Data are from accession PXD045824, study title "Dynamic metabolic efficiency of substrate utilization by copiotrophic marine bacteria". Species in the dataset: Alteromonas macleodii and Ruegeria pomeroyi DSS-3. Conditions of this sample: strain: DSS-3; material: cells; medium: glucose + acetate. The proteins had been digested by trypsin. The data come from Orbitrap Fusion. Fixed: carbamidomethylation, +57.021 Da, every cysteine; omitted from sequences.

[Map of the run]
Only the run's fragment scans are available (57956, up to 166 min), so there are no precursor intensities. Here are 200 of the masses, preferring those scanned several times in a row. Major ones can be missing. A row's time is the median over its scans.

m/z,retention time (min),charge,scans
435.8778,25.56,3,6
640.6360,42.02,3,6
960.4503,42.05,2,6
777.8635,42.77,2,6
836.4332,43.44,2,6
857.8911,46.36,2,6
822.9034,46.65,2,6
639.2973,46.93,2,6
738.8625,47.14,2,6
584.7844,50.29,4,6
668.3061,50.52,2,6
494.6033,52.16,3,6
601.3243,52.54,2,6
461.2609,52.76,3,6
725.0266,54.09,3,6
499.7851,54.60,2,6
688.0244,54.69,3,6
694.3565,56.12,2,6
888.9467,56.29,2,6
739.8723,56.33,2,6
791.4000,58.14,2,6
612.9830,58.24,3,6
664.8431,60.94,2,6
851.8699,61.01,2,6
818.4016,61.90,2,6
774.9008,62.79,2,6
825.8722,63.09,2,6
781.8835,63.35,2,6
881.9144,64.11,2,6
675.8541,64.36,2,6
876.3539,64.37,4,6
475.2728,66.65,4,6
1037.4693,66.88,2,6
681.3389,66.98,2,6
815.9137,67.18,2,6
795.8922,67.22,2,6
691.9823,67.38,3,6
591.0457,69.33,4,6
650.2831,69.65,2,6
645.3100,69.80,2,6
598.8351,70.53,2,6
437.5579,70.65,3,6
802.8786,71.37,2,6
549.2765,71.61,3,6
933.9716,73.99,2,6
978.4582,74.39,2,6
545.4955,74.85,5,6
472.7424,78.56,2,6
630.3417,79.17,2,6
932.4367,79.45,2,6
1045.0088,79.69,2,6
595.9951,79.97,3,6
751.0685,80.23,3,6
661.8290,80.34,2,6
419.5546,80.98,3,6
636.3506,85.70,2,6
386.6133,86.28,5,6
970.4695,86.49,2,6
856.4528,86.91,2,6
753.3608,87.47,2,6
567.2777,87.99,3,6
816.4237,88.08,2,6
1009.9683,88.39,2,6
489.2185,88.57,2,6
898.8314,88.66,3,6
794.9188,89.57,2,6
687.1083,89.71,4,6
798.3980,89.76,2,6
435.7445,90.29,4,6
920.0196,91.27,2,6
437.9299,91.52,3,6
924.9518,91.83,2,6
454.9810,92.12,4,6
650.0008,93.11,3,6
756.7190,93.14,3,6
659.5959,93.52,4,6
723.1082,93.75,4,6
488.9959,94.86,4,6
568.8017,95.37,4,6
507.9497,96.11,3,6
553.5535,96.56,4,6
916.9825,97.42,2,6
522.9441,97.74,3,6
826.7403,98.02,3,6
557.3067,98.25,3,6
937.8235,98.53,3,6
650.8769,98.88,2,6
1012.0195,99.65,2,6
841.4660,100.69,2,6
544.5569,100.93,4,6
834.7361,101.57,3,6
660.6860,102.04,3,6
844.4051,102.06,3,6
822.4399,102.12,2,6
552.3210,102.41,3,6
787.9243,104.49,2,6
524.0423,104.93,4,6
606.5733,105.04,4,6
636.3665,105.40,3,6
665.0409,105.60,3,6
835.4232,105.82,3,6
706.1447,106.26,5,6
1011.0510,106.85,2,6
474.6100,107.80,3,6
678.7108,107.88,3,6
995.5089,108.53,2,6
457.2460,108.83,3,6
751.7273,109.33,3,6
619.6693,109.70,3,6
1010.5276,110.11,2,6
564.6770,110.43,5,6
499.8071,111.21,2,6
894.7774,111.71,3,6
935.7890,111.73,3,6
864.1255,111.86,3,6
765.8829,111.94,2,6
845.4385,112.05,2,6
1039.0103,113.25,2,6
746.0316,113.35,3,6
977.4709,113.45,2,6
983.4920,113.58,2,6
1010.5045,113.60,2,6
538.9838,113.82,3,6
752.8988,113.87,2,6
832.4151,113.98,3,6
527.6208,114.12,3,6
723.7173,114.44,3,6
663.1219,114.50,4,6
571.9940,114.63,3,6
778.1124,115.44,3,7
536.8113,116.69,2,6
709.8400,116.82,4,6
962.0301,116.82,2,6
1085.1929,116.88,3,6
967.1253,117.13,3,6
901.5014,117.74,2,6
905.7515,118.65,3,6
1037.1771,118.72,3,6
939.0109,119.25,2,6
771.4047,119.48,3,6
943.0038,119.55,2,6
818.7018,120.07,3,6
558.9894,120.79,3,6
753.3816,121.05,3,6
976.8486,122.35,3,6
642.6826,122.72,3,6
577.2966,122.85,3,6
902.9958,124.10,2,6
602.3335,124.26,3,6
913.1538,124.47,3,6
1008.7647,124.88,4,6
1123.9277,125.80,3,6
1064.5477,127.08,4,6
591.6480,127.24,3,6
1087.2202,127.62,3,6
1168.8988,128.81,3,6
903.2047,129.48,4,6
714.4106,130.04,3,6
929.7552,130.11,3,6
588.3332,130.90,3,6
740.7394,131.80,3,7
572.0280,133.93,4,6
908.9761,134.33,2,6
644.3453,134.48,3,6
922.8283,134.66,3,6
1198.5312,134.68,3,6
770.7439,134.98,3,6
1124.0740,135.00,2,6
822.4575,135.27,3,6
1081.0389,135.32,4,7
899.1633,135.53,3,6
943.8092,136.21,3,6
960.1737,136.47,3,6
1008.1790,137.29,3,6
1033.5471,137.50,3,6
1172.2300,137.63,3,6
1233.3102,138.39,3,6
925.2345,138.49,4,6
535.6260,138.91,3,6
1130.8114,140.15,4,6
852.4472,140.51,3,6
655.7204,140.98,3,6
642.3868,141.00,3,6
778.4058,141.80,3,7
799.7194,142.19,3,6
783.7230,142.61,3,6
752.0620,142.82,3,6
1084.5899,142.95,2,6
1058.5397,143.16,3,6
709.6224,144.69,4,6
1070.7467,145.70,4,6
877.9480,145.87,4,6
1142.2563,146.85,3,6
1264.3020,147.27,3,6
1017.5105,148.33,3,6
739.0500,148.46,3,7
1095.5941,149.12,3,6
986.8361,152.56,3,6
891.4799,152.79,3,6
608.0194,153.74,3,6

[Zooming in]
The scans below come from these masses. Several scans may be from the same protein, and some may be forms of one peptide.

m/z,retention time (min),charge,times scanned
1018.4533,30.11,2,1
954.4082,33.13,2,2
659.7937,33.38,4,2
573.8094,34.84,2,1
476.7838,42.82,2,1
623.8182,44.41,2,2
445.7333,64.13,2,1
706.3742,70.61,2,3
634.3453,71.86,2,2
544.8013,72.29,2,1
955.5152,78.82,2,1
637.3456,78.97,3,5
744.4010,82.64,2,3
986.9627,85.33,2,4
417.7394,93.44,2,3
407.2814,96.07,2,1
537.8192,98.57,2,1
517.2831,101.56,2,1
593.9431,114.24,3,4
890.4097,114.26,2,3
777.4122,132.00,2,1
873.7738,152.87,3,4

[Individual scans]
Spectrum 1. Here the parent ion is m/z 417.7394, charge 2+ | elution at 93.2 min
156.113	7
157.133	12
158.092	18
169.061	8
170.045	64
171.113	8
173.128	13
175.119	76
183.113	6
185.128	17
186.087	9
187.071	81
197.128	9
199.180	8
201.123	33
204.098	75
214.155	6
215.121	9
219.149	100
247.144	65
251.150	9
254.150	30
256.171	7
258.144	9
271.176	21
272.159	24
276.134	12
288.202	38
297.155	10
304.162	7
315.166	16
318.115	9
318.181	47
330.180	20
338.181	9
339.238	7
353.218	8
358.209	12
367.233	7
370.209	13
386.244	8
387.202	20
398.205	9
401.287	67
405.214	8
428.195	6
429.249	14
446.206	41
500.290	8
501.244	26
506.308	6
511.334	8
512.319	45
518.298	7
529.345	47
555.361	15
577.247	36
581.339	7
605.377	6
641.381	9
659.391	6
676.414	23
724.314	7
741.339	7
Assignments:
  204.098 y2 +GQ
  247.144 b2 +FV
  318.181 b3 +A
  518.298 b5 +LS
  186.087 y2-18
  187.071 y2-17
  500.290 b5-18
  219.149 a2
  254.150 int. ALS-18
  258.144 int. SLG
  272.159 int. ALS
Call: FVALSLGQ
How sure: 98%
Competing matches: -
From: Probable periplasmic serine endoprotease DegP-like (SPO1333, Q5LTS9)
Probably mixed in: KGEMMFQILR, 3+, precursor 418.22. Ions: y1 175.119, y2 288.202, b3 315.166, y3 401.287, b4 446.206, y4 529.345, b5 577.247, y5 676.414, b6 724.314

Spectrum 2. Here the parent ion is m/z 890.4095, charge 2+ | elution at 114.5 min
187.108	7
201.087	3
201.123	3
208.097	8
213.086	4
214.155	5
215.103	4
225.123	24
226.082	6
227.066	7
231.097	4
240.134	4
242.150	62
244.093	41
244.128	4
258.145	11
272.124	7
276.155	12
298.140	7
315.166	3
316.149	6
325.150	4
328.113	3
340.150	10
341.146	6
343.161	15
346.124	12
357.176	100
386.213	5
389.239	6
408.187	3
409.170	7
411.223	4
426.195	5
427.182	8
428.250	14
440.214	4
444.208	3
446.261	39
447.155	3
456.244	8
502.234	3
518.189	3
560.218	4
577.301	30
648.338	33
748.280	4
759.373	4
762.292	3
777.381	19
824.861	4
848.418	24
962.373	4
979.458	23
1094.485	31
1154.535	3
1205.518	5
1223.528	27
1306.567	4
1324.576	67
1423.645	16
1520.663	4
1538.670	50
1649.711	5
Assignments:
  276.155 y2 +EK
  389.239 y3 +L
  446.261 y4 +G
  577.301 y5 +M
  648.338 y6 +A
  777.381 y7 +E
  848.418 y8 +A
  979.458 y9 +M
  1094.485 y10 +D
  1223.528 y11 +E
  1324.576 y12 +T
  1423.645 y13 +V
  1538.670 y14 +D
  242.150 b2 +IQ
  357.176 b3 +D
  456.244 b4 +V
  258.145 y2-18
  428.250 y4-18
  759.373 y7-18
  1205.518 y11-18
  1306.567 y12-18
  1520.663 y14-18
  1649.711 y15-17
  824.861 y15-18^2+
  225.123 b2-17
  340.150 b3-17
  214.155 a2
  187.108 int. DV-28
  201.087 int. AE
  201.123 int. VT
  213.086 int. TE-18
  215.103 int. DV
  231.097 int. TE
  244.093 int. QD
  272.124 int. AEA
  298.140 int. DVT-18
  316.149 int. DVT
  328.113 int. TED-18
  343.161 int. QDV
  346.124 int. TED
  444.208 int. QDVT
  447.155 int. EDMA
Call: IQDVTEDMAEAMGLEK
How sure: 99%
Competing matches: -
From: Probable periplasmic serine endoprotease DegP-like (SPO1333, Q5LTS9)

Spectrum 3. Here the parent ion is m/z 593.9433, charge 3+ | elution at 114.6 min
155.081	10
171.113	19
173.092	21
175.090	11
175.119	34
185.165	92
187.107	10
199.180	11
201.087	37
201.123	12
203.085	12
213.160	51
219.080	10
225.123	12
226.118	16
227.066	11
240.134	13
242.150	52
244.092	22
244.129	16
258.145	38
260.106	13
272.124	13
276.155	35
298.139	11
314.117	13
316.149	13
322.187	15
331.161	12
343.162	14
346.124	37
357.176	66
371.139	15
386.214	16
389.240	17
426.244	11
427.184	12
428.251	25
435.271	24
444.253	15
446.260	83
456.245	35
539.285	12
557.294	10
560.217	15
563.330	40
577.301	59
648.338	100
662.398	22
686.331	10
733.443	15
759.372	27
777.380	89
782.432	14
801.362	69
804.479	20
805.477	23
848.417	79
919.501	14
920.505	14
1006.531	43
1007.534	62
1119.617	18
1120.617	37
Same neutral mass as scan 2, in a different charge state and at about the same time. Shared peaks include that scan's b4, y2, y3, y4, y5, y6, y7 and y8.
Assignments:
  276.155 y2 +EK
  389.240 y3 +L
  446.260 y4 +G
  577.301 y5 +M
  648.338 y6 +A
  777.380 y7 +E
  848.417 y8 +A
  242.150 b2 +IQ
  357.176 b3 +D
  456.245 b4 +V
  557.294 b5 +T
  686.331 b6 +E
  801.362 b7 +D
  258.145 y2-18
  428.251 y4-18
  759.372 y7-18
  225.123 b2-17
  539.285 b5-18
  171.113 int. GL
  173.092 int. AE-28
  175.090 int. MA-28
  201.087 int. AE
  201.123 int. VT
  203.085 int. MA
  244.092 int. QD
  260.106 int. AMG
  272.124 int. AEA
  298.139 int. DVT-18
  316.149 int. DVT
  343.162 int. QDV
  346.124 int. TED
Call: IQDVTEDMAEAMGLEK
How sure: 99%
Competing matches: -
From: Probable periplasmic serine endoprotease DegP-like (SPO1333, Q5LTS9)

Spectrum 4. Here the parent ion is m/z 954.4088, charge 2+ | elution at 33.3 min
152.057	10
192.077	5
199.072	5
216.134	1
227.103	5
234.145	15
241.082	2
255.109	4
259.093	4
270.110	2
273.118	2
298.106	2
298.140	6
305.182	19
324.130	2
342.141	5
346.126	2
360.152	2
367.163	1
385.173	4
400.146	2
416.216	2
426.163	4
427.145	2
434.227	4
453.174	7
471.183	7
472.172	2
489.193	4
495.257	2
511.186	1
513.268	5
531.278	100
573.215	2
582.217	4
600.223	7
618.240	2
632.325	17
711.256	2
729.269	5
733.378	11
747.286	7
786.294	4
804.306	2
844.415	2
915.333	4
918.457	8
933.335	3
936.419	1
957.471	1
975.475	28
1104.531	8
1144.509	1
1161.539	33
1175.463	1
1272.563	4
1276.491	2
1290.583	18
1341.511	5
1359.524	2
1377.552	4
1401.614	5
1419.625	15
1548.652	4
Assignments:
  234.145 y2 +SK
  305.182 y3 +A
  434.227 y4 +E
  531.278 y5 +P
  632.325 y6 +T
  733.378 y7 +T
  918.457 y9 +GQ
  975.475 y10 +G
  1104.531 y11 +E
  1161.539 y12 +G
  1290.583 y13 +E
  1419.625 y14 +E
  1548.652 y15 +E
  273.118 b4
  360.152 b5 +S
  489.193 b6 +E
  618.240 b7 +E
  747.286 b8 +E
  804.306 b9 +G
  933.335 b10 +E
  1175.463 b13 +GGQ
  1276.491 b14 +T
  1377.552 b15 +T
  216.134 y2-18
  416.216 y4-18
  513.268 y5-18
  844.415 y8-17
  957.471 y10-18
  1144.509 y12-17
  1272.563 y13-18
  1401.614 y14-18
  255.109 b4-18
  342.141 b5-18
  471.183 b6-18
  600.223 b7-18
  729.269 b8-18
  786.294 b9-18
  915.333 b10-18
  1359.524 b15-18
  227.103 int. PE
  241.082 int. EE-18
  259.093 int. EE
  298.140 int. PEA
  346.126 int. SEE
  385.173 int. PEAS
Call: AGSGSEEEGEGGQTTPEASK
How sure: 99%
Competing matches: -
From: Probable periplasmic serine endoprotease DegP-like (SPO1333, Q5LTS9)

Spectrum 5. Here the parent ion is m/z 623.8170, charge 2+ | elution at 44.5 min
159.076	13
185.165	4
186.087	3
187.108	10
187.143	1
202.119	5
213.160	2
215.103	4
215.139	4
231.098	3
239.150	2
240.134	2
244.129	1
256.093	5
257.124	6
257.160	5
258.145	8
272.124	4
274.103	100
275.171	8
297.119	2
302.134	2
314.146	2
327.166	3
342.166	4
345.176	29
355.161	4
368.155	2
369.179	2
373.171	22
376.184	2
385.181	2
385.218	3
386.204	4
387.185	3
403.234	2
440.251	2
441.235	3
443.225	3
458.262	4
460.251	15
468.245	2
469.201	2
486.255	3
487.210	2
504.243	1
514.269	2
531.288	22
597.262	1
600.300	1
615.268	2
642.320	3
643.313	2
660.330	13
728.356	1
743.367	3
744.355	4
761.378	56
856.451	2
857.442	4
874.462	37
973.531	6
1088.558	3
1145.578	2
Assignments:
  275.171 y2 +QK
  403.234 y3 +Q
  460.251 y4 +G
  531.288 y5 +A
  660.330 y6 +E
  761.378 y7 +T
  874.462 y8 +I
  973.531 y9 +V
  1088.558 y10 +D
  1145.578 y11 +G
  159.076 b2 +TG
  274.103 b3 +D
  373.171 b4 +V
  486.255 b5 +I
  257.160 y2-18
  258.145 y2-17
  385.218 y3-18
  386.204 y3-17
  443.225 y4-17
  642.320 y6-18
  743.367 y7-18
  744.355 y7-17
  856.451 y8-18
  857.442 y8-17
  256.093 b3-18
  355.161 b4-18
  468.245 b5-18
  345.176 a4
  458.262 a5
  185.165 int. VI-28
  186.087 int. GQ
  187.108 int. DV-28
  187.143 int. IT-28
  213.160 int. VI
  215.103 int. DV
  215.139 int. IT
  231.098 int. TE
  257.124 int. QQ
  272.124 int. GDV
  302.134 int. TEA
  314.146 int. GQQ
  385.181 int. AGQQ
Call: TGDVITEAGQQK
How sure: 99%
Competing matches: -
From: Probable periplasmic serine endoprotease DegP-like (SPO1333, Q5LTS9)

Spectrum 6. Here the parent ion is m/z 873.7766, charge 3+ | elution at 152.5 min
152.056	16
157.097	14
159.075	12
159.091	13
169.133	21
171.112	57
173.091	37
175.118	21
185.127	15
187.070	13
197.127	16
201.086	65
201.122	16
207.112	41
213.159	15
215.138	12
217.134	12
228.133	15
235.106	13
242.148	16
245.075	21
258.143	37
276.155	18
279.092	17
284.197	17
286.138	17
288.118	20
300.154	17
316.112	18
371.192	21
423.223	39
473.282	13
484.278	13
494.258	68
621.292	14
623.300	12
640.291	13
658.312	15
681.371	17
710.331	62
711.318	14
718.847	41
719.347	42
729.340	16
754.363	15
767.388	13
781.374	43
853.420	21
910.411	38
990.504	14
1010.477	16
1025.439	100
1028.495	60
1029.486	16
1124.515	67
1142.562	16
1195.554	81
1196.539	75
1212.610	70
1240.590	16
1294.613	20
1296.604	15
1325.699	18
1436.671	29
Assignments:
  276.155 y2 +EK
  423.223 y3 +F
  494.258 y4 +A
  623.300 y5 +E
  710.331 y6 +S
  781.374 y7 +A
  910.411 y8 +E
  1025.439 y9 +D
  1124.515 y10 +V
  1195.554 y11 +A
  1294.613 y12 +V
  201.086 b2 +AE
  371.192 b4 +LG
  484.278 b5 +L
  1028.495 b11
  1212.610 b13 +LA
  1325.699 b14 +I
  258.143 y2-18
  1010.477 b11-18
  173.091 a2
  159.075 int. TG
  171.112 int. LG
  185.127 int. LA
  187.070 int. DA
  213.159 int. IV
  242.148 int. GLA
  245.075 int. ED
  284.197 int. LGL
  286.138 int. AVD
  288.118 int. DAT
  300.154 int. ELG
  316.112 int. AED
Call: AELGLAEDATGLAIVAVDEASEAFEK
How sure: 99%
Competing matches: -
From: Probable periplasmic serine endoprotease DegP-like (SPO1333, Q5LTS9)

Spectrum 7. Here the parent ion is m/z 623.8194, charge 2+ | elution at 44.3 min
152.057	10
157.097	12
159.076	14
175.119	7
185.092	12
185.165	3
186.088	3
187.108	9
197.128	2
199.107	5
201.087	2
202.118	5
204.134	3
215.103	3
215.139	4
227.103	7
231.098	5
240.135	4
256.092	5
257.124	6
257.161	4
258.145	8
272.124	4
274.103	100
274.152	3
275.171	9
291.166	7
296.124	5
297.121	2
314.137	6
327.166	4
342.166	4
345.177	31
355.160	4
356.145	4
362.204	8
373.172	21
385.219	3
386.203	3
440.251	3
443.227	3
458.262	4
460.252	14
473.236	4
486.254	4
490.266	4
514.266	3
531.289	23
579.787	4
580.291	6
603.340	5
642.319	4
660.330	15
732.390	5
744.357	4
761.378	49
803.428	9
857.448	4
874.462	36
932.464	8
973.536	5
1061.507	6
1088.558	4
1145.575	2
Same precursor as scan 5 and at about the same time. Recurring here: scan 5's y4, y5, y6, y7, y8, y9, y10 and y11.
Assignments:
  275.171 y2 +QK
  460.252 y4 +GQ
  531.289 y5 +A
  660.330 y6 +E
  761.378 y7 +T
  874.462 y8 +I
  973.536 y9 +V
  1088.558 y10 +D
  1145.575 y11 +G
  159.076 b2 +TG
  274.103 b3 +D
  373.172 b4 +V
  486.254 b5 +I
  257.161 y2-18
  258.145 y2-17
  385.219 y3-18
  386.203 y3-17
  443.227 y4-17
  514.266 y5-17
  642.319 y6-18
  744.357 y7-17
  256.092 b3-18
  355.160 b4-18
  345.177 a4
  458.262 a5
  186.088 int. GQ
  187.108 int. DV-28
  197.128 int. IT-18
  201.087 int. EA
  215.103 int. DV
  215.139 int. IT
  231.098 int. TE
  257.124 int. QQ
  272.124 int. GDV
Call: TGDVITEAGQQK
How sure: 99%
Competing matches: -
From: Probable periplasmic serine endoprotease DegP-like (SPO1333, Q5LTS9)
Probably mixed in: SPEEAELQASGK, 2+, precursor 623.30. Ions: b2 185.092, y2 204.134, y3 291.166, y4 362.204, y5 490.266, y7 732.390, y8 803.428, y9 932.464, y10 1061.507

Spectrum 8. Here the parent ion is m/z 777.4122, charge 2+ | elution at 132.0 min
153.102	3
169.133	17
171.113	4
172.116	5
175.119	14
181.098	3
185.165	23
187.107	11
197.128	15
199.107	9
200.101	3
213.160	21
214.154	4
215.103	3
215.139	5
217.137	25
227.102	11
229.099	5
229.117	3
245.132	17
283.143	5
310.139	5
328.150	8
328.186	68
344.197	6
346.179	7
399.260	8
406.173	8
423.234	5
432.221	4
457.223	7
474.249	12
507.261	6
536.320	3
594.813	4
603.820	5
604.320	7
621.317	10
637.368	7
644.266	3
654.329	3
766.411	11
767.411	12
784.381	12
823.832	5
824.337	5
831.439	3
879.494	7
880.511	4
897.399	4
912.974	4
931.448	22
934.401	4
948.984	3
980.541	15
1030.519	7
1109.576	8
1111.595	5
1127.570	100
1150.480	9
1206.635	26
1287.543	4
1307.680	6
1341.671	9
Assignments:
  175.119 y1 +R
  474.249 y4 +PAM
  621.317 y5 +F
  784.381 y6 +Y
  931.448 y7 +F
  1030.519 y8 +V
  1127.570 y9 +P
  1341.671 y11 +DV
  213.160 b2 +VL
  328.186 b3 +D
  457.223 y4-17
  185.165 a2
  169.133 int. VP-28
  187.107 int. DV-28
  197.128 int. VP
  215.103 int. DV
  229.117 int. LD
  344.197 int. PVF
  507.261 int. PVFY
  654.329 int. PVFYF
Call: VLDVPVFYFPAMR
How sure: 99%
Competing matches: -
From: LPS-assembly protein LptD (lptD, Q5LQN3)

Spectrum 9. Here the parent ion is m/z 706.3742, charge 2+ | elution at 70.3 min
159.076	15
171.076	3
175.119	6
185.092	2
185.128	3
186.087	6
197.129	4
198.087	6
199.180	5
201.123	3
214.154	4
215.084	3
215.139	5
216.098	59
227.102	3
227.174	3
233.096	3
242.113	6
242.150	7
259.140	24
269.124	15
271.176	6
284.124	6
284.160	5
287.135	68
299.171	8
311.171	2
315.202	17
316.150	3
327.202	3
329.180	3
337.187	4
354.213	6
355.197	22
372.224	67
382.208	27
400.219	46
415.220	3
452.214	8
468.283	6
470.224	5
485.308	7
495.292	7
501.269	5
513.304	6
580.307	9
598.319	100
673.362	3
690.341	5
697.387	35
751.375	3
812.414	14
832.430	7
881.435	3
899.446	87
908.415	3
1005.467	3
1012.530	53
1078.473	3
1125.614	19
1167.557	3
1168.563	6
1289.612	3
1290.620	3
Assignments:
  315.202 y3 +PAK
  372.224 y4 +G
  501.269 y5 +E
  598.319 y6 +P
  697.387 y7 +V
  812.414 y8 +D
  899.446 y9 +S
  1012.530 y10 +I
  1125.614 y11 +L
  159.076 b2 +TG
  216.098 b3 +G
  287.135 b4 +A
  400.219 b5 +L
  513.304 b6 +I
  201.123 y2-17
  354.213 y4-18
  355.197 y4-17
  580.307 y6-18
  881.435 y9-18
  198.087 b3-18
  269.124 b4-18
  382.208 b5-18
  495.292 b6-18
  259.140 a4
  485.308 a6
  185.128 int. AL
  186.087 int. GGA
  197.129 int. VP
  199.180 int. LI-28
  227.102 int. PE
  227.174 int. LI
  242.150 int. GAL
  284.124 int. PEG
  299.171 int. GGAL
  316.150 int. ISD
  415.220 int. ISDV
  452.214 int. PEGPA
Call: TGGALISDVPEGPAK
How sure: 99%
Competing matches: -
From: Probable periplasmic serine endoprotease DegP-like (SPO1333, Q5LTS9)

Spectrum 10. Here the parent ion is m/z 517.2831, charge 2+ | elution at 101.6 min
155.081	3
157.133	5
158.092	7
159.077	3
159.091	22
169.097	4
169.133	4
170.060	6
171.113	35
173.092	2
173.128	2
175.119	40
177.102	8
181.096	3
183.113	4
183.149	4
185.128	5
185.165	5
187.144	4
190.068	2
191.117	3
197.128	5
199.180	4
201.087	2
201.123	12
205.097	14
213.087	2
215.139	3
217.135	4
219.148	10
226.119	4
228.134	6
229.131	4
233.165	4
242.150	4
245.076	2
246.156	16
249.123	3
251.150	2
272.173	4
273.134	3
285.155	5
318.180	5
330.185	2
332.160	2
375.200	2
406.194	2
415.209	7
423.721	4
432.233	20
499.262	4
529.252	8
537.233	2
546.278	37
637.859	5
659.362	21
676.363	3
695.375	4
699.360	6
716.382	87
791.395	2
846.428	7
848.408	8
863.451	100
Assignments:
  175.119 y1 +R
  246.156 y2 +A
  432.233 y3 +W
  546.278 y4 +N
  659.362 y5 +L
  330.185 y5^2+
  716.382 y6 +G
  863.451 y7 +F
  171.113 b2 +AV
  318.180 b3 +F
  375.200 b4 +G
  158.092 y1-17
  229.131 y2-17
  415.209 y3-17
  529.252 y4-17
  699.360 y6-17
  846.428 y7-17
  423.721 y7-17^2+
  177.102 int. FG-28
  205.097 int. FG
  228.134 int. LN
  285.155 int. GLN
  159.091 W immonium
Call: AVFGLNWAR
How sure: 99%
Competing matches: -
From: LPS-assembly protein LptD (lptD, Q5LQN3)

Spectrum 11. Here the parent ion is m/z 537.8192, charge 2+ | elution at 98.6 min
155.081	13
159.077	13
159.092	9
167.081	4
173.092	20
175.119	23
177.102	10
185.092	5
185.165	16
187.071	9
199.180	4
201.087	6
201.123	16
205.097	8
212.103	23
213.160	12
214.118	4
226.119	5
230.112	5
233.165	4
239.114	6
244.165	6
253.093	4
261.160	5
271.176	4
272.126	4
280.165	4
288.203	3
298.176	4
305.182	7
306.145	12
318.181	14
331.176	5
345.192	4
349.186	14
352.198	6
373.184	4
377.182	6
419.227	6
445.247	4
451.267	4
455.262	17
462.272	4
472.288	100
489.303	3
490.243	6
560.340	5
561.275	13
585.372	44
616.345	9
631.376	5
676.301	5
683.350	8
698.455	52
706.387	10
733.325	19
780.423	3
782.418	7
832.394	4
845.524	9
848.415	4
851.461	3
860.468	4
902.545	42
Assignments:
  175.119 y1 +R
  288.203 y2 +I
  472.288 y4 +PS
  585.372 y5 +I
  698.455 y6 +L
  845.524 y7 +F
  902.545 y8 +G
  173.092 b2 +AT
  230.112 b3 +G
  377.182 b4 +F
  271.176 y2-17
  455.262 y4-17
  155.081 b2-18
  212.103 b3-18
  349.186 a4
  159.077 int. TG
  167.081 int. PS-18
  177.102 int. GF-28
  185.092 int. PS
  201.123 int. SI
  205.097 int. GF
  233.165 int. FL-28
  261.160 int. FL
  280.165 int. IPS-18
  298.176 int. IPS
  306.145 int. TGF
  318.181 int. GFL
  419.227 int. TGFL
Call: ATGFLIPSIR
How sure: 99%
Competing matches: -
From: LPS-assembly protein LptD (lptD, Q5LQN3)
Probably mixed in: THLVSPAMAAAAALTGK, 3+, precursor 537.30. Ions: b2 239.114, y3 305.182, b3 352.198, b4 451.267, y5 489.303, y6 560.340, y7 631.376, b7 706.387

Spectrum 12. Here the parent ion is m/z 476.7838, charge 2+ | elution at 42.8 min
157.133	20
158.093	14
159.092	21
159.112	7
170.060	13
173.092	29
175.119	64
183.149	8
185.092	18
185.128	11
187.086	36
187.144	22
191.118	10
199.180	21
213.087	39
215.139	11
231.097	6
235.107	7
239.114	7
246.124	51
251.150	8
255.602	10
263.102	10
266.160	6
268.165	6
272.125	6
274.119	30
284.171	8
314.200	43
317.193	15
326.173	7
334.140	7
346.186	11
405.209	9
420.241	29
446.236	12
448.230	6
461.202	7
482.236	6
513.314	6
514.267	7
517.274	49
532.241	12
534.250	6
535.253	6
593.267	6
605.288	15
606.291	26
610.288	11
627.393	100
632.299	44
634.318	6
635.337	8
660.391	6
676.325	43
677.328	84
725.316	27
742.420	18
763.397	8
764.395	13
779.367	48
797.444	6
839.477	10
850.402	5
Assignments:
  175.119 y1 +R
  627.393 y5
  314.200 y5^2+
  742.420 y6 +D
  839.477 y7 +P
  420.241 y7^2+
  326.173 b3 +LPD
  158.093 y1-17
  513.314 y4-17
  405.209 b4-18
  183.149 a2
Call: LPDPNLKR
How sure: 99%
Competing matches: -
From: LPS-assembly protein LptD (lptD, Q5LQN3)

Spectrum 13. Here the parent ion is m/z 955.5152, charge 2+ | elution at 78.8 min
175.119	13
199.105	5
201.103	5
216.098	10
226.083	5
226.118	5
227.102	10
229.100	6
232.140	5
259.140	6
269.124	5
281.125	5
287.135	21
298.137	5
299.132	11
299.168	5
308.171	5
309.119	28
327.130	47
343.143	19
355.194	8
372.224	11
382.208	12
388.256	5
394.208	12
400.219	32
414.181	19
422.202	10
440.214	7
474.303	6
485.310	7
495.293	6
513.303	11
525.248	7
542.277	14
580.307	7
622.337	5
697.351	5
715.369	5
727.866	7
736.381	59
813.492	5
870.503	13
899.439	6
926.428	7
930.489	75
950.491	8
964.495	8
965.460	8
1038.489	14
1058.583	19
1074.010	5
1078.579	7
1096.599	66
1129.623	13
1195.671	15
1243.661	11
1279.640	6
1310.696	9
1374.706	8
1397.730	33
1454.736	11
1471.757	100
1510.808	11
Compared with scan 9, this peptide measures about 498.28 Da heavier. Shared peaks include scan 9's b3, b4, b5 and b6. Shifted by that mass: that scan's y4 to 870.503 (y9 here), y6 to 1096.599 (y11 here), y7 to 1195.671 (y12 here), y8 to 1310.696 (y13 here), y9 to 1397.730 (y14 here).
Assignments:
  388.256 y4
  870.503 y9
  1096.599 y11 +PE
  1195.671 y12 +V
  1310.696 y13 +D
  1397.730 y14 +S
  1510.808 y15 +I
  216.098 b3 +TGG
  287.135 b4 +A
  400.219 b5 +L
  513.303 b6 +I
  715.369 b8 +SD
  269.124 b4-18
  382.208 b5-18
  495.293 b6-18
  697.351 b8-18
  259.140 a4
  372.224 a5
  485.310 a6
  226.118 int. GPA
  580.307 int. PEGPAK
Call: TGGALISDVPEGPAKEAGLK
How sure: 99%
Competing matches: -
From: Probable periplasmic serine endoprotease DegP-like (SPO1333, Q5LTS9)

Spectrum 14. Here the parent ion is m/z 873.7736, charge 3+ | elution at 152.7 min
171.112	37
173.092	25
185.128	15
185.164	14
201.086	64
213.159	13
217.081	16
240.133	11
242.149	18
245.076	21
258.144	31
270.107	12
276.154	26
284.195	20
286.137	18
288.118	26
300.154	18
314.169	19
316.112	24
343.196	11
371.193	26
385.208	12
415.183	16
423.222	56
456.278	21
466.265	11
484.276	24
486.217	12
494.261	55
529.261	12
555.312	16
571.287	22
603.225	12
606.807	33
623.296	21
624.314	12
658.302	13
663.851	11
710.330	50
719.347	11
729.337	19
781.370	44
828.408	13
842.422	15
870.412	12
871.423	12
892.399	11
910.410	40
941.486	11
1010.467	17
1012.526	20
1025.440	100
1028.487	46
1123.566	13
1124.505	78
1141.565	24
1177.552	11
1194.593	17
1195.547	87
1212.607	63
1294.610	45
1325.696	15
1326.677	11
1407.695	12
Same precursor as scan 6 and at about the same time. The peaks in common include scan 6's y5, y6, y7, y8, y9, y10, y11 and y12.
Assignments:
  276.154 y2 +EK
  423.222 y3 +F
  494.261 y4 +A
  623.296 y5 +E
  710.330 y6 +S
  781.370 y7 +A
  910.410 y8 +E
  1025.440 y9 +D
  1124.505 y10 +V
  1195.547 y11 +A
  1294.610 y12 +V
  1407.695 y13 +I
  201.086 b2 +AE
  314.169 b3 +L
  371.193 b4 +G
  484.276 b5 +L
  555.312 b6 +A
  870.412 b9 +EDA
  1028.487 b11 +TG
  1141.565 b12 +L
  1212.607 b13 +A
  1325.696 b14 +I
  258.144 y2-18
  892.399 y8-18
  466.265 b5-18
  1010.467 b11-18
  1123.566 b12-18
  1194.593 b13-18
  173.092 a2
  343.196 a4
  456.278 a5
  842.422 a9
  171.112 int. LG
  185.128 int. LA
  185.164 int. IV-28
  213.159 int. IV
  217.081 int. SE
  242.149 int. GLA
  245.076 int. ED
  270.107 int. DAT-18
  284.195 int. LGL
  286.137 int. AVD
  288.118 int. DAT
  300.154 int. ELG
  316.112 int. AED
  385.208 int. VAVD
  415.183 int. AVDE
  871.423 b9 13C
Call: AELGLAEDATGLAIVAVDEASEAFEK
How sure: 99%
Competing matches: -
From: Probable periplasmic serine endoprotease DegP-like (SPO1333, Q5LTS9)

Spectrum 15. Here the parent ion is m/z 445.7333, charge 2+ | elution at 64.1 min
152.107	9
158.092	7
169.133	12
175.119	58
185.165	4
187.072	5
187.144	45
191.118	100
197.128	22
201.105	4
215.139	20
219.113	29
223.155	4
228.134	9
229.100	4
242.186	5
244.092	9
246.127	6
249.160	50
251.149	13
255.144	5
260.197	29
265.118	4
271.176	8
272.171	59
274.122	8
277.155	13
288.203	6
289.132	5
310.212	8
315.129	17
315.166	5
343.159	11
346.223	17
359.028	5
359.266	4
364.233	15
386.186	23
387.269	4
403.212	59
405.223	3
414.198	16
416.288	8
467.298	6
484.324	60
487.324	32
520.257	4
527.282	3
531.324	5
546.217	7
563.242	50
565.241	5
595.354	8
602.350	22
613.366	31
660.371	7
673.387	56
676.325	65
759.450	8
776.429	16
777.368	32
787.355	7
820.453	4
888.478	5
Assignments:
  175.119 y1 +R
  403.212 y3 +PM
  563.242 y4 +C
  676.325 y5 +L
  777.368 y6 +T
  215.139 b2 +LT
  158.092 y1-17
  289.132 y2-17
  386.186 y3-17
  546.217 y4-17
  197.128 b2-18
  310.212 b3-18
  187.144 a2
Call: LTLCPMR
How sure: 99%
Competing matches: -
From: Acetyltransferase, GNAT family (SPO1676, Q5LSU0)
Probably mixed in: AFADAGVLK, 2+, precursor 446.25. Ions: b2 219.113, y2 260.197, y3 359.266, y4 416.288, y5 487.324, y6 602.350, y7 673.387, y8 820.453

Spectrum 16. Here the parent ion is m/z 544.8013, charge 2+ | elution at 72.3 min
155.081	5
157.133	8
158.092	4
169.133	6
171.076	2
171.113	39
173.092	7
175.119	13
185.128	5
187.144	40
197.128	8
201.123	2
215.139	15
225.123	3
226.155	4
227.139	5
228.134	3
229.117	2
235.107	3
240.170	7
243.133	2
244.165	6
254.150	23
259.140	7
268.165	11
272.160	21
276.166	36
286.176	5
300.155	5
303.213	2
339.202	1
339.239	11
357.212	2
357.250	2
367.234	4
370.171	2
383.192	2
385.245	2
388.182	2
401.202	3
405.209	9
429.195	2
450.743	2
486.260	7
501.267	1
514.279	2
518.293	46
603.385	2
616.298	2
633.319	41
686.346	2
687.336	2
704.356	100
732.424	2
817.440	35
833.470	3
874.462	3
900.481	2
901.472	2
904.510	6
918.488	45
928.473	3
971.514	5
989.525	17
Assignments:
  175.119 y1 +R
  276.166 y2 +T
  405.209 y3 +E
  518.293 y4 +L
  633.319 y5 +D
  704.356 y6 +A
  817.440 y7 +L
  918.488 y8 +T
  989.525 y9 +A
  171.113 b2 +VA
  272.160 b3 +T
  385.245 b4 +L
  158.092 y1-17
  259.140 y2-17
  388.182 y3-17
  501.267 y4-17
  616.298 y5-17
  686.346 y6-18
  687.336 y6-17
  900.481 y8-18
  450.743 y8-18^2+
  971.514 y9-18
  486.260 y9-18^2+
  254.150 b3-18
  367.234 b4-18
  244.165 a3
  357.250 a4
  155.081 int. AT-18
  157.133 int. LA-28
  173.092 int. AT
  185.128 int. LA
  187.144 int. TL-28
  197.128 int. TL-18
  201.123 int. DL-28
  215.139 int. TL
  225.123 int. LE-18
  229.117 int. DL
  243.133 int. LE
  268.165 int. ATL-18
  286.176 int. ATL
  300.155 int. LAD
  357.212 int. ATLA
  401.202 int. TLAD
  429.195 int. ADLE
Call: VATLADLETR
How sure: 99%
Competing matches: -
From: Probable periplasmic serine endoprotease DegP-like (SPO1333, Q5LTS9)

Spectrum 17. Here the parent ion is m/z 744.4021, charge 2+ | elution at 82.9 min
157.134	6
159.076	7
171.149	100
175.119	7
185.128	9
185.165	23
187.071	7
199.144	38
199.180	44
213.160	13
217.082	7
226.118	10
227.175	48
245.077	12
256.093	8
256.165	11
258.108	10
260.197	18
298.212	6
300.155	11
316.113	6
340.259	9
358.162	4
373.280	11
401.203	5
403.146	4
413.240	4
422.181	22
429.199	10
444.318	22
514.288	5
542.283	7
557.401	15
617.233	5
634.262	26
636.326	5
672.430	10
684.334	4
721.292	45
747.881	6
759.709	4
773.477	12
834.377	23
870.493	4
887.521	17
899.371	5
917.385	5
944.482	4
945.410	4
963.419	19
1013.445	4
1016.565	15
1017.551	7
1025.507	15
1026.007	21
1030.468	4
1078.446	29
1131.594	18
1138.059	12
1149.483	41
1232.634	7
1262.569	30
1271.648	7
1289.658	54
Assignments:
  260.197 y2 +LK
  373.280 y3 +L
  444.318 y4 +A
  557.401 y5 +I
  672.430 y6 +D
  773.477 y7 +T
  887.521 y8 +N
  1016.565 y9 +E
  1131.594 y10 +D
  1232.634 y11 +T
  1289.658 y12 +G
  199.144 b2 +VV
  256.165 b3 +G
  870.493 y8-17
  1271.648 y12-18
  636.326 y12-18^2+
  171.149 a2
  298.212 int. IAL
  300.155 int. DIA
  401.203 int. TDIA
  403.146 int. GTDE
  413.240 int. DIAL
Call: VVGTDENTDIALLK
How sure: 99%
Competing matches: -
From: Probable periplasmic serine endoprotease DegP-like (SPO1333, Q5LTS9)
Probably mixed in: LIIADEISPDSCR, 2+, precursor 744.87. Ions: y1 175.119, b2 227.175, b3 340.259, y3 422.181, y5 634.262, y6 721.292, y7 834.377, y8 963.419, y9 1078.446, y10 1149.483, y11 1262.569

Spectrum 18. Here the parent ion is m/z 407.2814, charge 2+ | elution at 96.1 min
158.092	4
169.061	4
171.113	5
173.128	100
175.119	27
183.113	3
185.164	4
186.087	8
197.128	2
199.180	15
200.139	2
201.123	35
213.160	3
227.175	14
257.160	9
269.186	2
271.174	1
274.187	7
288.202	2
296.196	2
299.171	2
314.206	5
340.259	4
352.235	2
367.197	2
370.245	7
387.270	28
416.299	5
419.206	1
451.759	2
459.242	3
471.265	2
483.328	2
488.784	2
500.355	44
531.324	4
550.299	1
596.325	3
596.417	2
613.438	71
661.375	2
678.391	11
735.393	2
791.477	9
Assignments:
  175.119 y1 +R
  274.187 y2 +V
  387.270 y3 +L
  500.355 y4 +L
  613.438 y5 +L
  201.123 b2 +SL
  314.206 b3 +L
  158.092 y1-17
  257.160 y2-17
  370.245 y3-17
  483.328 y4-17
  596.417 y5-17
  183.113 b2-18
  296.196 b3-18
  173.128 a2
  185.164 int. LV-28
  199.180 int. LL-28
  213.160 int. LV
  227.175 int. LL
  340.259 int. LLL
Call: SLLLLVR
How sure: 95%
Competing matches: -
From: Probable periplasmic serine endoprotease DegP-like (SPO1333, Q5LTS9)
Probably mixed in: AGIGQLFDRLK, 3+, precursor 406.57. Ions: b4 299.171, y3 416.299, y4 531.324, y5 678.391, y6 791.477

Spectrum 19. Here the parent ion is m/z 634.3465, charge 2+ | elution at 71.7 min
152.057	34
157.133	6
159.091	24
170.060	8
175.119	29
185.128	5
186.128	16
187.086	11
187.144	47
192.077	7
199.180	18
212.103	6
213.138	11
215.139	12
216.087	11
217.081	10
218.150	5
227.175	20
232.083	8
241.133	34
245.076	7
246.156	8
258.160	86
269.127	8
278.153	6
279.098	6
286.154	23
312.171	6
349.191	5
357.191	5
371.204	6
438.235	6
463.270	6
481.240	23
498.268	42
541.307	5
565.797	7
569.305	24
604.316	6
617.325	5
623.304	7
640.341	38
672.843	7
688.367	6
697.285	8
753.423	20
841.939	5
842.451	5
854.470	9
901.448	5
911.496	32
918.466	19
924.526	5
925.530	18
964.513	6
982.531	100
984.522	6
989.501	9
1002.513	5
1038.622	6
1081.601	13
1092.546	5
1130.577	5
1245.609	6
Assignments:
  175.119 y1 +R
  498.268 y4 +PPE
  569.305 y5 +A
  640.341 y6 +A
  753.423 y7 +L
  854.470 y8 +T
  911.496 y9 +G
  982.531 y10 +A
  1081.601 y11 +V
  541.307 y11^2+
  286.154 b2 +WV
  357.191 b3 +A
  964.513 b10
  481.240 y4-17
  623.304 y6-17
  258.160 a2
  157.133 int. LA-28
  185.128 int. LA
  187.144 int. TL-28
  215.139 int. TL
  159.091 W immonium
Call: WVAGTLAAPPER
How sure: 90%
Competing matches: -
From: Acetyltransferase, GNAT family (SPO1676, Q5LSU0)

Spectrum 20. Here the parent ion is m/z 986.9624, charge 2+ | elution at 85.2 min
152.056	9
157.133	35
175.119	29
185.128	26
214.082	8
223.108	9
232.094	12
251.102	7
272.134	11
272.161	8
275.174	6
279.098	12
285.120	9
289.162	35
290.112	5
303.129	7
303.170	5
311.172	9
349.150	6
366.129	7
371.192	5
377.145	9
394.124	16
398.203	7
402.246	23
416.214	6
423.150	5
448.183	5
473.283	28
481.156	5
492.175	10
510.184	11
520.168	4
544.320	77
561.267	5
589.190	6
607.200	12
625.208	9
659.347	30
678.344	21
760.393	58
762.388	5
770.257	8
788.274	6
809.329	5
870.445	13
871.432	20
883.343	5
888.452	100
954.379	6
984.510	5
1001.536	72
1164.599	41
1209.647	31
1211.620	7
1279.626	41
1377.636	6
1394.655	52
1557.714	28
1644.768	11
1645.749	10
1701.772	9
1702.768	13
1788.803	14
Assignments:
  175.119 y1 +R
  289.162 y2 +N
  402.246 y3 +I
  473.283 y4 +A
  544.320 y5 +A
  659.347 y6 +D
  760.393 y7 +T
  888.452 y8 +Q
  1001.536 y9 +I
  1164.599 y10 +Y
  1279.626 y11 +D
  1394.655 y12 +D
  1557.714 y13 +Y
  1701.772 y15 +GS
  1788.803 y16 +S
  185.128 b2 +AL
  272.161 b3 +S
  416.214 b5 +GS
  809.329 b8 +YDD
  272.134 y2-17
  870.445 y8-18
  871.432 y8-17
  984.510 y9-17
  1377.636 y12-17
  311.172 b4-18
  398.203 b5-18
  561.267 b6-18
  954.379 b9-18
  157.133 a2
  214.082 int. SGS-18
  223.108 int. SY-28
  232.094 int. SGS
  251.102 int. SY
  279.098 int. YD
  366.129 int. SYD
  371.192 int. DAAI
  394.124 int. YDD
  423.150 int. GSYD
  481.156 int. SYDD
  1702.768 y15 13C
Call: ALSGSYDDYIQTDAAINR
How sure: 99%
Competing matches: -
From: Probable periplasmic serine endoprotease DegP-like (SPO1333, Q5LTS9)

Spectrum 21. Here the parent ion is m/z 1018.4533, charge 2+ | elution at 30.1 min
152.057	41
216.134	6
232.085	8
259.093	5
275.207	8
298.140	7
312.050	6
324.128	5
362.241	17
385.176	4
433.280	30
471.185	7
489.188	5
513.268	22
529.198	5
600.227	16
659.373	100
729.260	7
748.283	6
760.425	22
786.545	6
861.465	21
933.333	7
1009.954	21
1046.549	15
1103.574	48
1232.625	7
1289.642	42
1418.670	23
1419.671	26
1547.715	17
Compared with scan 4, this peptide measures about 128.09 Da heavier. The peaks in common include that scan's b6 and b10. Moved by the same mass: scan 4's y2 to 362.241 (y3 here), y3 to 433.280 (y4 here), y5 to 659.373 (y6 here), y6 to 760.425 (y7 here), y7 to 861.465 (y8 here).
Assignments:
  275.207 y2 +KK
  362.241 y3 +S
  433.280 y4 +A
  659.373 y6 +PE
  760.425 y7 +T
  861.465 y8 +T
  1046.549 y10 +GQ
  1103.574 y11 +G
  1232.625 y12 +E
  1289.642 y13 +G
  1418.670 y14 +E
  1547.715 y15 +E
  489.188 b6
  933.333 b10
  471.185 b6-18
  600.227 b7-18
  729.260 b8-18
  1009.954 prec-17^2+
  216.134 int. SK
  259.093 int. EE
  298.140 int. PEA
  513.268 int. PEASK
  1419.671 y14 13C
Call: AGSGSEEEGEGGQTTPEASKK
How sure: 99%
Competing matches: -
From: Probable periplasmic serine endoprotease DegP-like (SPO1333, Q5LTS9)

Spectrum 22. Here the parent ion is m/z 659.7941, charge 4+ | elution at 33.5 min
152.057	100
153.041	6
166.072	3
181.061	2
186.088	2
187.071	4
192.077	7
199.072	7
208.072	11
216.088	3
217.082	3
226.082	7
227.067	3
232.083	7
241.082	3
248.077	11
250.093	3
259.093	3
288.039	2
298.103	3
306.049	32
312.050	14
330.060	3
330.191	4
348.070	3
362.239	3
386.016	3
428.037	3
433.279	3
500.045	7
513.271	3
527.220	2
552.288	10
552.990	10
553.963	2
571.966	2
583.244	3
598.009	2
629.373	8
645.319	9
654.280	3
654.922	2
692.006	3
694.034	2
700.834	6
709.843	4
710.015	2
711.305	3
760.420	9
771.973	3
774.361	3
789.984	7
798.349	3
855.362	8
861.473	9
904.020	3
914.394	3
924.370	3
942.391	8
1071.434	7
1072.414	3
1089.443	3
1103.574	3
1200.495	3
Relative to scan 21, this peptide measures about 600.26 Da heavier. The peaks in common include scan 21's y3, y4, y7, y8 and y11. Shifted by that mass: that scan's b6 to 1089.443 (b11 here).
Assignments:
  362.239 y3 +SKK
  433.279 y4 +A
  330.191 y6^2+ +PE
  760.420 y7 +T
  861.473 y8 +T
  1103.574 y11 +GGQ
  552.288 y11^2+
  645.319 y13^2+ +GE
  709.843 y14^2+ +E
  774.361 y15^2+ +E
  1089.443 b11
  700.834 y14-18^2+
  227.067 b2-18
  298.103 b3-18
  583.244 b5-18
  654.280 b6-18
  711.305 b7-18
  855.362 b9-18
  942.391 b10-18
  1071.434 b11-18
  1072.414 b11-17
  217.082 a2
Call: EDAERAGSGSEEEGEGGQTTPEASKK
How sure: 90%
Competing matches: -
From: Probable periplasmic serine endoprotease DegP-like (SPO1333, Q5LTS9)

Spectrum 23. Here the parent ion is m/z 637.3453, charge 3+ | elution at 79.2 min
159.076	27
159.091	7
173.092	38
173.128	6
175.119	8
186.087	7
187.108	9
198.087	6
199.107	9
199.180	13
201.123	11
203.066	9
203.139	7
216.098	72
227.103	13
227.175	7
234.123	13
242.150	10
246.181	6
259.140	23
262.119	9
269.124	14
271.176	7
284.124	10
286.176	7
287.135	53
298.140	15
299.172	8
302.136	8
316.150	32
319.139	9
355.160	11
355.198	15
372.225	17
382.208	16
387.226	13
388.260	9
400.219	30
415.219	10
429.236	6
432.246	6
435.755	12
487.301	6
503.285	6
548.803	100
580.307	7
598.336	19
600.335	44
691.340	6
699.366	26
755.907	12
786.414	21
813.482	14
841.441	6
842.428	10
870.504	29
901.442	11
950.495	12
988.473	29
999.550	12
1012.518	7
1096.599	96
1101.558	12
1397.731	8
The same neutral mass as scan 13, at another charge and at about the same time. Shared peaks include that scan's b3, b4, b5, y4, y9, y11 and y14.
Assignments:
  388.260 y4
  813.482 y8
  870.504 y9 +G
  435.755 y9^2+
  999.550 y10 +E
  1096.599 y11 +P
  548.803 y11^2+
  598.336 y12^2+ +V
  1397.731 y14 +SD
  699.366 y14^2+
  755.907 y15^2+ +I
  159.076 b2 +TG
  216.098 b3 +G
  287.135 b4 +A
  400.219 b5 +L
  600.335 b7 +IS
  198.087 b3-18
  269.124 b4-18
  382.208 b5-18
  259.140 a4
  372.225 a5
  173.128 int. IS-28
  186.087 int. GGA
  199.107 int. PE-28
  199.180 int. LI-28
  201.123 int. IS
  203.066 int. SD
  227.103 int. PE
  227.175 int. LI
  242.150 int. GAL
  284.124 int. PEG
  298.140 int. ISD-18
  299.172 int. GGAL
  302.136 int. SDV
  316.150 int. ISD
  355.160 int. EGPA
  415.219 int. ISDV
  429.236 int. LISD
  580.307 int. PEGPAK
Call: TGGALISDVPEGPAKEAGLK
How sure: 99%
Competing matches: -
From: Probable periplasmic serine endoprotease DegP-like (SPO1333, Q5LTS9)

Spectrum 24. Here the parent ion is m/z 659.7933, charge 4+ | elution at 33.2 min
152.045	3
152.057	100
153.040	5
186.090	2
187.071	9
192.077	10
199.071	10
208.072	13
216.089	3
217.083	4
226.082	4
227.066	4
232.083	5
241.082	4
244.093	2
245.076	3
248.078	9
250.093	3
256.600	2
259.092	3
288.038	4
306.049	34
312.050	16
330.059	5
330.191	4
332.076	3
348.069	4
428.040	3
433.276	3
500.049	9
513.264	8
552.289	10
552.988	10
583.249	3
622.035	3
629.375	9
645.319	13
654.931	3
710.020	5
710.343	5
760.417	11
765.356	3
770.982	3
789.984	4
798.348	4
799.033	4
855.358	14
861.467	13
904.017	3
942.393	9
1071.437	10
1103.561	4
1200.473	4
The same precursor as scan 22 and at about the same time. Recurring here: that scan's y4, y6^2+, y7, y8, y11, y11^2+ and y13^2+.
Assignments:
  433.276 y4
  330.191 y6^2+ +PE
  760.417 y7 +T
  861.467 y8 +T
  1103.561 y11 +GGQ
  552.289 y11^2+
  645.319 y13^2+ +GE
  245.076 b2 +ED
  765.356 y15-18^2+
  227.066 b2-18
  583.249 b5-18
  855.358 b9-18
  942.393 b10-18
  1071.437 b11-18
  1200.473 b12-18
  217.083 a2
  226.082 int. GEG-18
  244.093 int. GEG
  513.264 int. PEASK
Call: EDAERAGSGSEEEGEGGQTTPEASKK
How sure: 90%
Competing matches: -
From: Probable periplasmic serine endoprotease DegP-like (SPO1333, Q5LTS9)

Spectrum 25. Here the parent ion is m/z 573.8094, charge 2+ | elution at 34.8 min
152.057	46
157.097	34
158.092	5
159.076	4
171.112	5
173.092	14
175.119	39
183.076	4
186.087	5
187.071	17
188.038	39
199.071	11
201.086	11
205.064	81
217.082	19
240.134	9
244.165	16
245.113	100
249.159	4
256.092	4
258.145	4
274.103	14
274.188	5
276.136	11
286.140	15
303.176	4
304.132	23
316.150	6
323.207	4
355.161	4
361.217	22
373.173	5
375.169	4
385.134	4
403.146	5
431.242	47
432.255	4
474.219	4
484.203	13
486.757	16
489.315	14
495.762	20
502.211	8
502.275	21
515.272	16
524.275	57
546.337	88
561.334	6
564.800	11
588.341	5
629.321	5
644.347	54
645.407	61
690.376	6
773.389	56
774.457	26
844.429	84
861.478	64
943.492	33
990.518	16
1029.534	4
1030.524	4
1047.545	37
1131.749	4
Assignments:
  175.119 y1 +R
  274.188 y2 +V
  361.217 y3 +S
  489.315 y4 +K
  546.337 y5 +G
  645.407 y6 +V
  323.207 y6^2+
  861.478 y8 +SE
  431.242 y8^2+
  990.518 y9 +E
  495.762 y9^2+
  1047.545 y10 +G
  524.275 y10^2+
  157.097 b2 +VG
  286.140 b3 +E
  373.173 b4 +S
  502.211 b5 +E
  486.757 b10^2+
  158.092 y1-17
  1029.534 y10-18
  1030.524 y10-17
  515.272 y10-18^2+
  355.161 b4-18
  484.203 b5-18
  258.145 a3
  474.219 a5
  564.800 prec-18^2+
  159.076 int. GE-28
  187.071 int. GE
  199.071 int. ES-18
  217.082 int. ES
  256.092 int. GES-18
  274.103 int. GES
  316.150 int. SEV
  403.146 int. GESE
Call: VGESEVGKSVR
How sure: 99%
Competing matches: -
From: Probable periplasmic serine endoprotease DegP-like (SPO1333, Q5LTS9)
Probably mixed in: GM(ox)VAEAAAQGAR, 2+, precursor 574.28. Ions: b2 205.064, y3 303.176, b3 304.132, b4 375.169, y5 502.275, y7 644.347, y8 773.389, y9 844.429, y10 943.492

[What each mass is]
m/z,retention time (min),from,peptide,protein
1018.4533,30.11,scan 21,AGSGSEEEGEGGQTTPEASKK,Probable periplasmic serine endoprotease DegP-like (Q5LTS9)
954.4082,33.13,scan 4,AGSGSEEEGEGGQTTPEASK,Probable periplasmic serine endoprotease DegP-like (Q5LTS9)
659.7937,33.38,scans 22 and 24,EDAERAGSGSEEEGEGGQTTPEASKK,Probable periplasmic serine endoprotease DegP-like (Q5LTS9)
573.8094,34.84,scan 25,VGESEVGKSVR,Probable periplasmic serine endoprotease DegP-like (Q5LTS9)
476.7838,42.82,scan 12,LPDPNLKR,lptD
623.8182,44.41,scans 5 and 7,TGDVITEAGQQK,Probable periplasmic serine endoprotease DegP-like (Q5LTS9)
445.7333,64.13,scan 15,LTLCPMR,"Acetyltransferase, GNAT family (Q5LSU0)"
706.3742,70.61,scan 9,TGGALISDVPEGPAK,Probable periplasmic serine endoprotease DegP-like (Q5LTS9)
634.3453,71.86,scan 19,WVAGTLAAPPER,"Acetyltransferase, GNAT family (Q5LSU0)"
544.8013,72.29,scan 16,VATLADLETR,Probable periplasmic serine endoprotease DegP-like (Q5LTS9)
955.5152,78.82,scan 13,TGGALISDVPEGPAKEAGLK,Probable periplasmic serine endoprotease DegP-like (Q5LTS9)
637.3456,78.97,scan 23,TGGALISDVPEGPAKEAGLK,Probable periplasmic serine endoprotease DegP-like (Q5LTS9)
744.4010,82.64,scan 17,VVGTDENTDIALLK,Probable periplasmic serine endoprotease DegP-like (Q5LTS9)
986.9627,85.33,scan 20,ALSGSYDDYIQTDAAINR,Probable periplasmic serine endoprotease DegP-like (Q5LTS9)
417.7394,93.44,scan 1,FVALSLGQ,Probable periplasmic serine endoprotease DegP-like (Q5LTS9)
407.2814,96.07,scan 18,SLLLLVR,Probable periplasmic serine endoprotease DegP-like (Q5LTS9)
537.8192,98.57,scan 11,ATGFLIPSIR,lptD
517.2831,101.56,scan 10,AVFGLNWAR,lptD
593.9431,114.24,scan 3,IQDVTEDMAEAMGLEK,Probable periplasmic serine endoprotease DegP-like (Q5LTS9)
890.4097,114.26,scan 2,IQDVTEDMAEAMGLEK,Probable periplasmic serine endoprotease DegP-like (Q5LTS9)
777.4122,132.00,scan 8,VLDVPVFYFPAMR,lptD
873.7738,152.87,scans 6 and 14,AELGLAEDATGLAIVAVDEASEAFEK,Probable periplasmic serine endoprotease DegP-like (Q5LTS9)

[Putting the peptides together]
- Scans 1, 2, 3, 4, 5, 6, 7, 9, 13, 14, 16, 17, 18, 20, 21, 22, 23, 24 and 25: 14 peptides of Probable periplasmic serine endoprotease DegP-like (SPO1333, Q5LTS9). These scans cover residues 135-148, 196-213, 275-310, 333-343, 363-388, 404-429, 433-454, 465-471 and 478-485 of its 485 residues.
- Scans 8, 10, 11 and 12: 4 peptides of LPS-assembly protein LptD (lptD, Q5LQN3). These scans cover residues 187-217 and 521-529 of its 718 residues.
- Scans 15 and 19: 2 peptides of Acetyltransferase, GNAT family (SPO1676, Q5LSU0). These scans cover residues 11-17 and 50-61 of its 170 residues.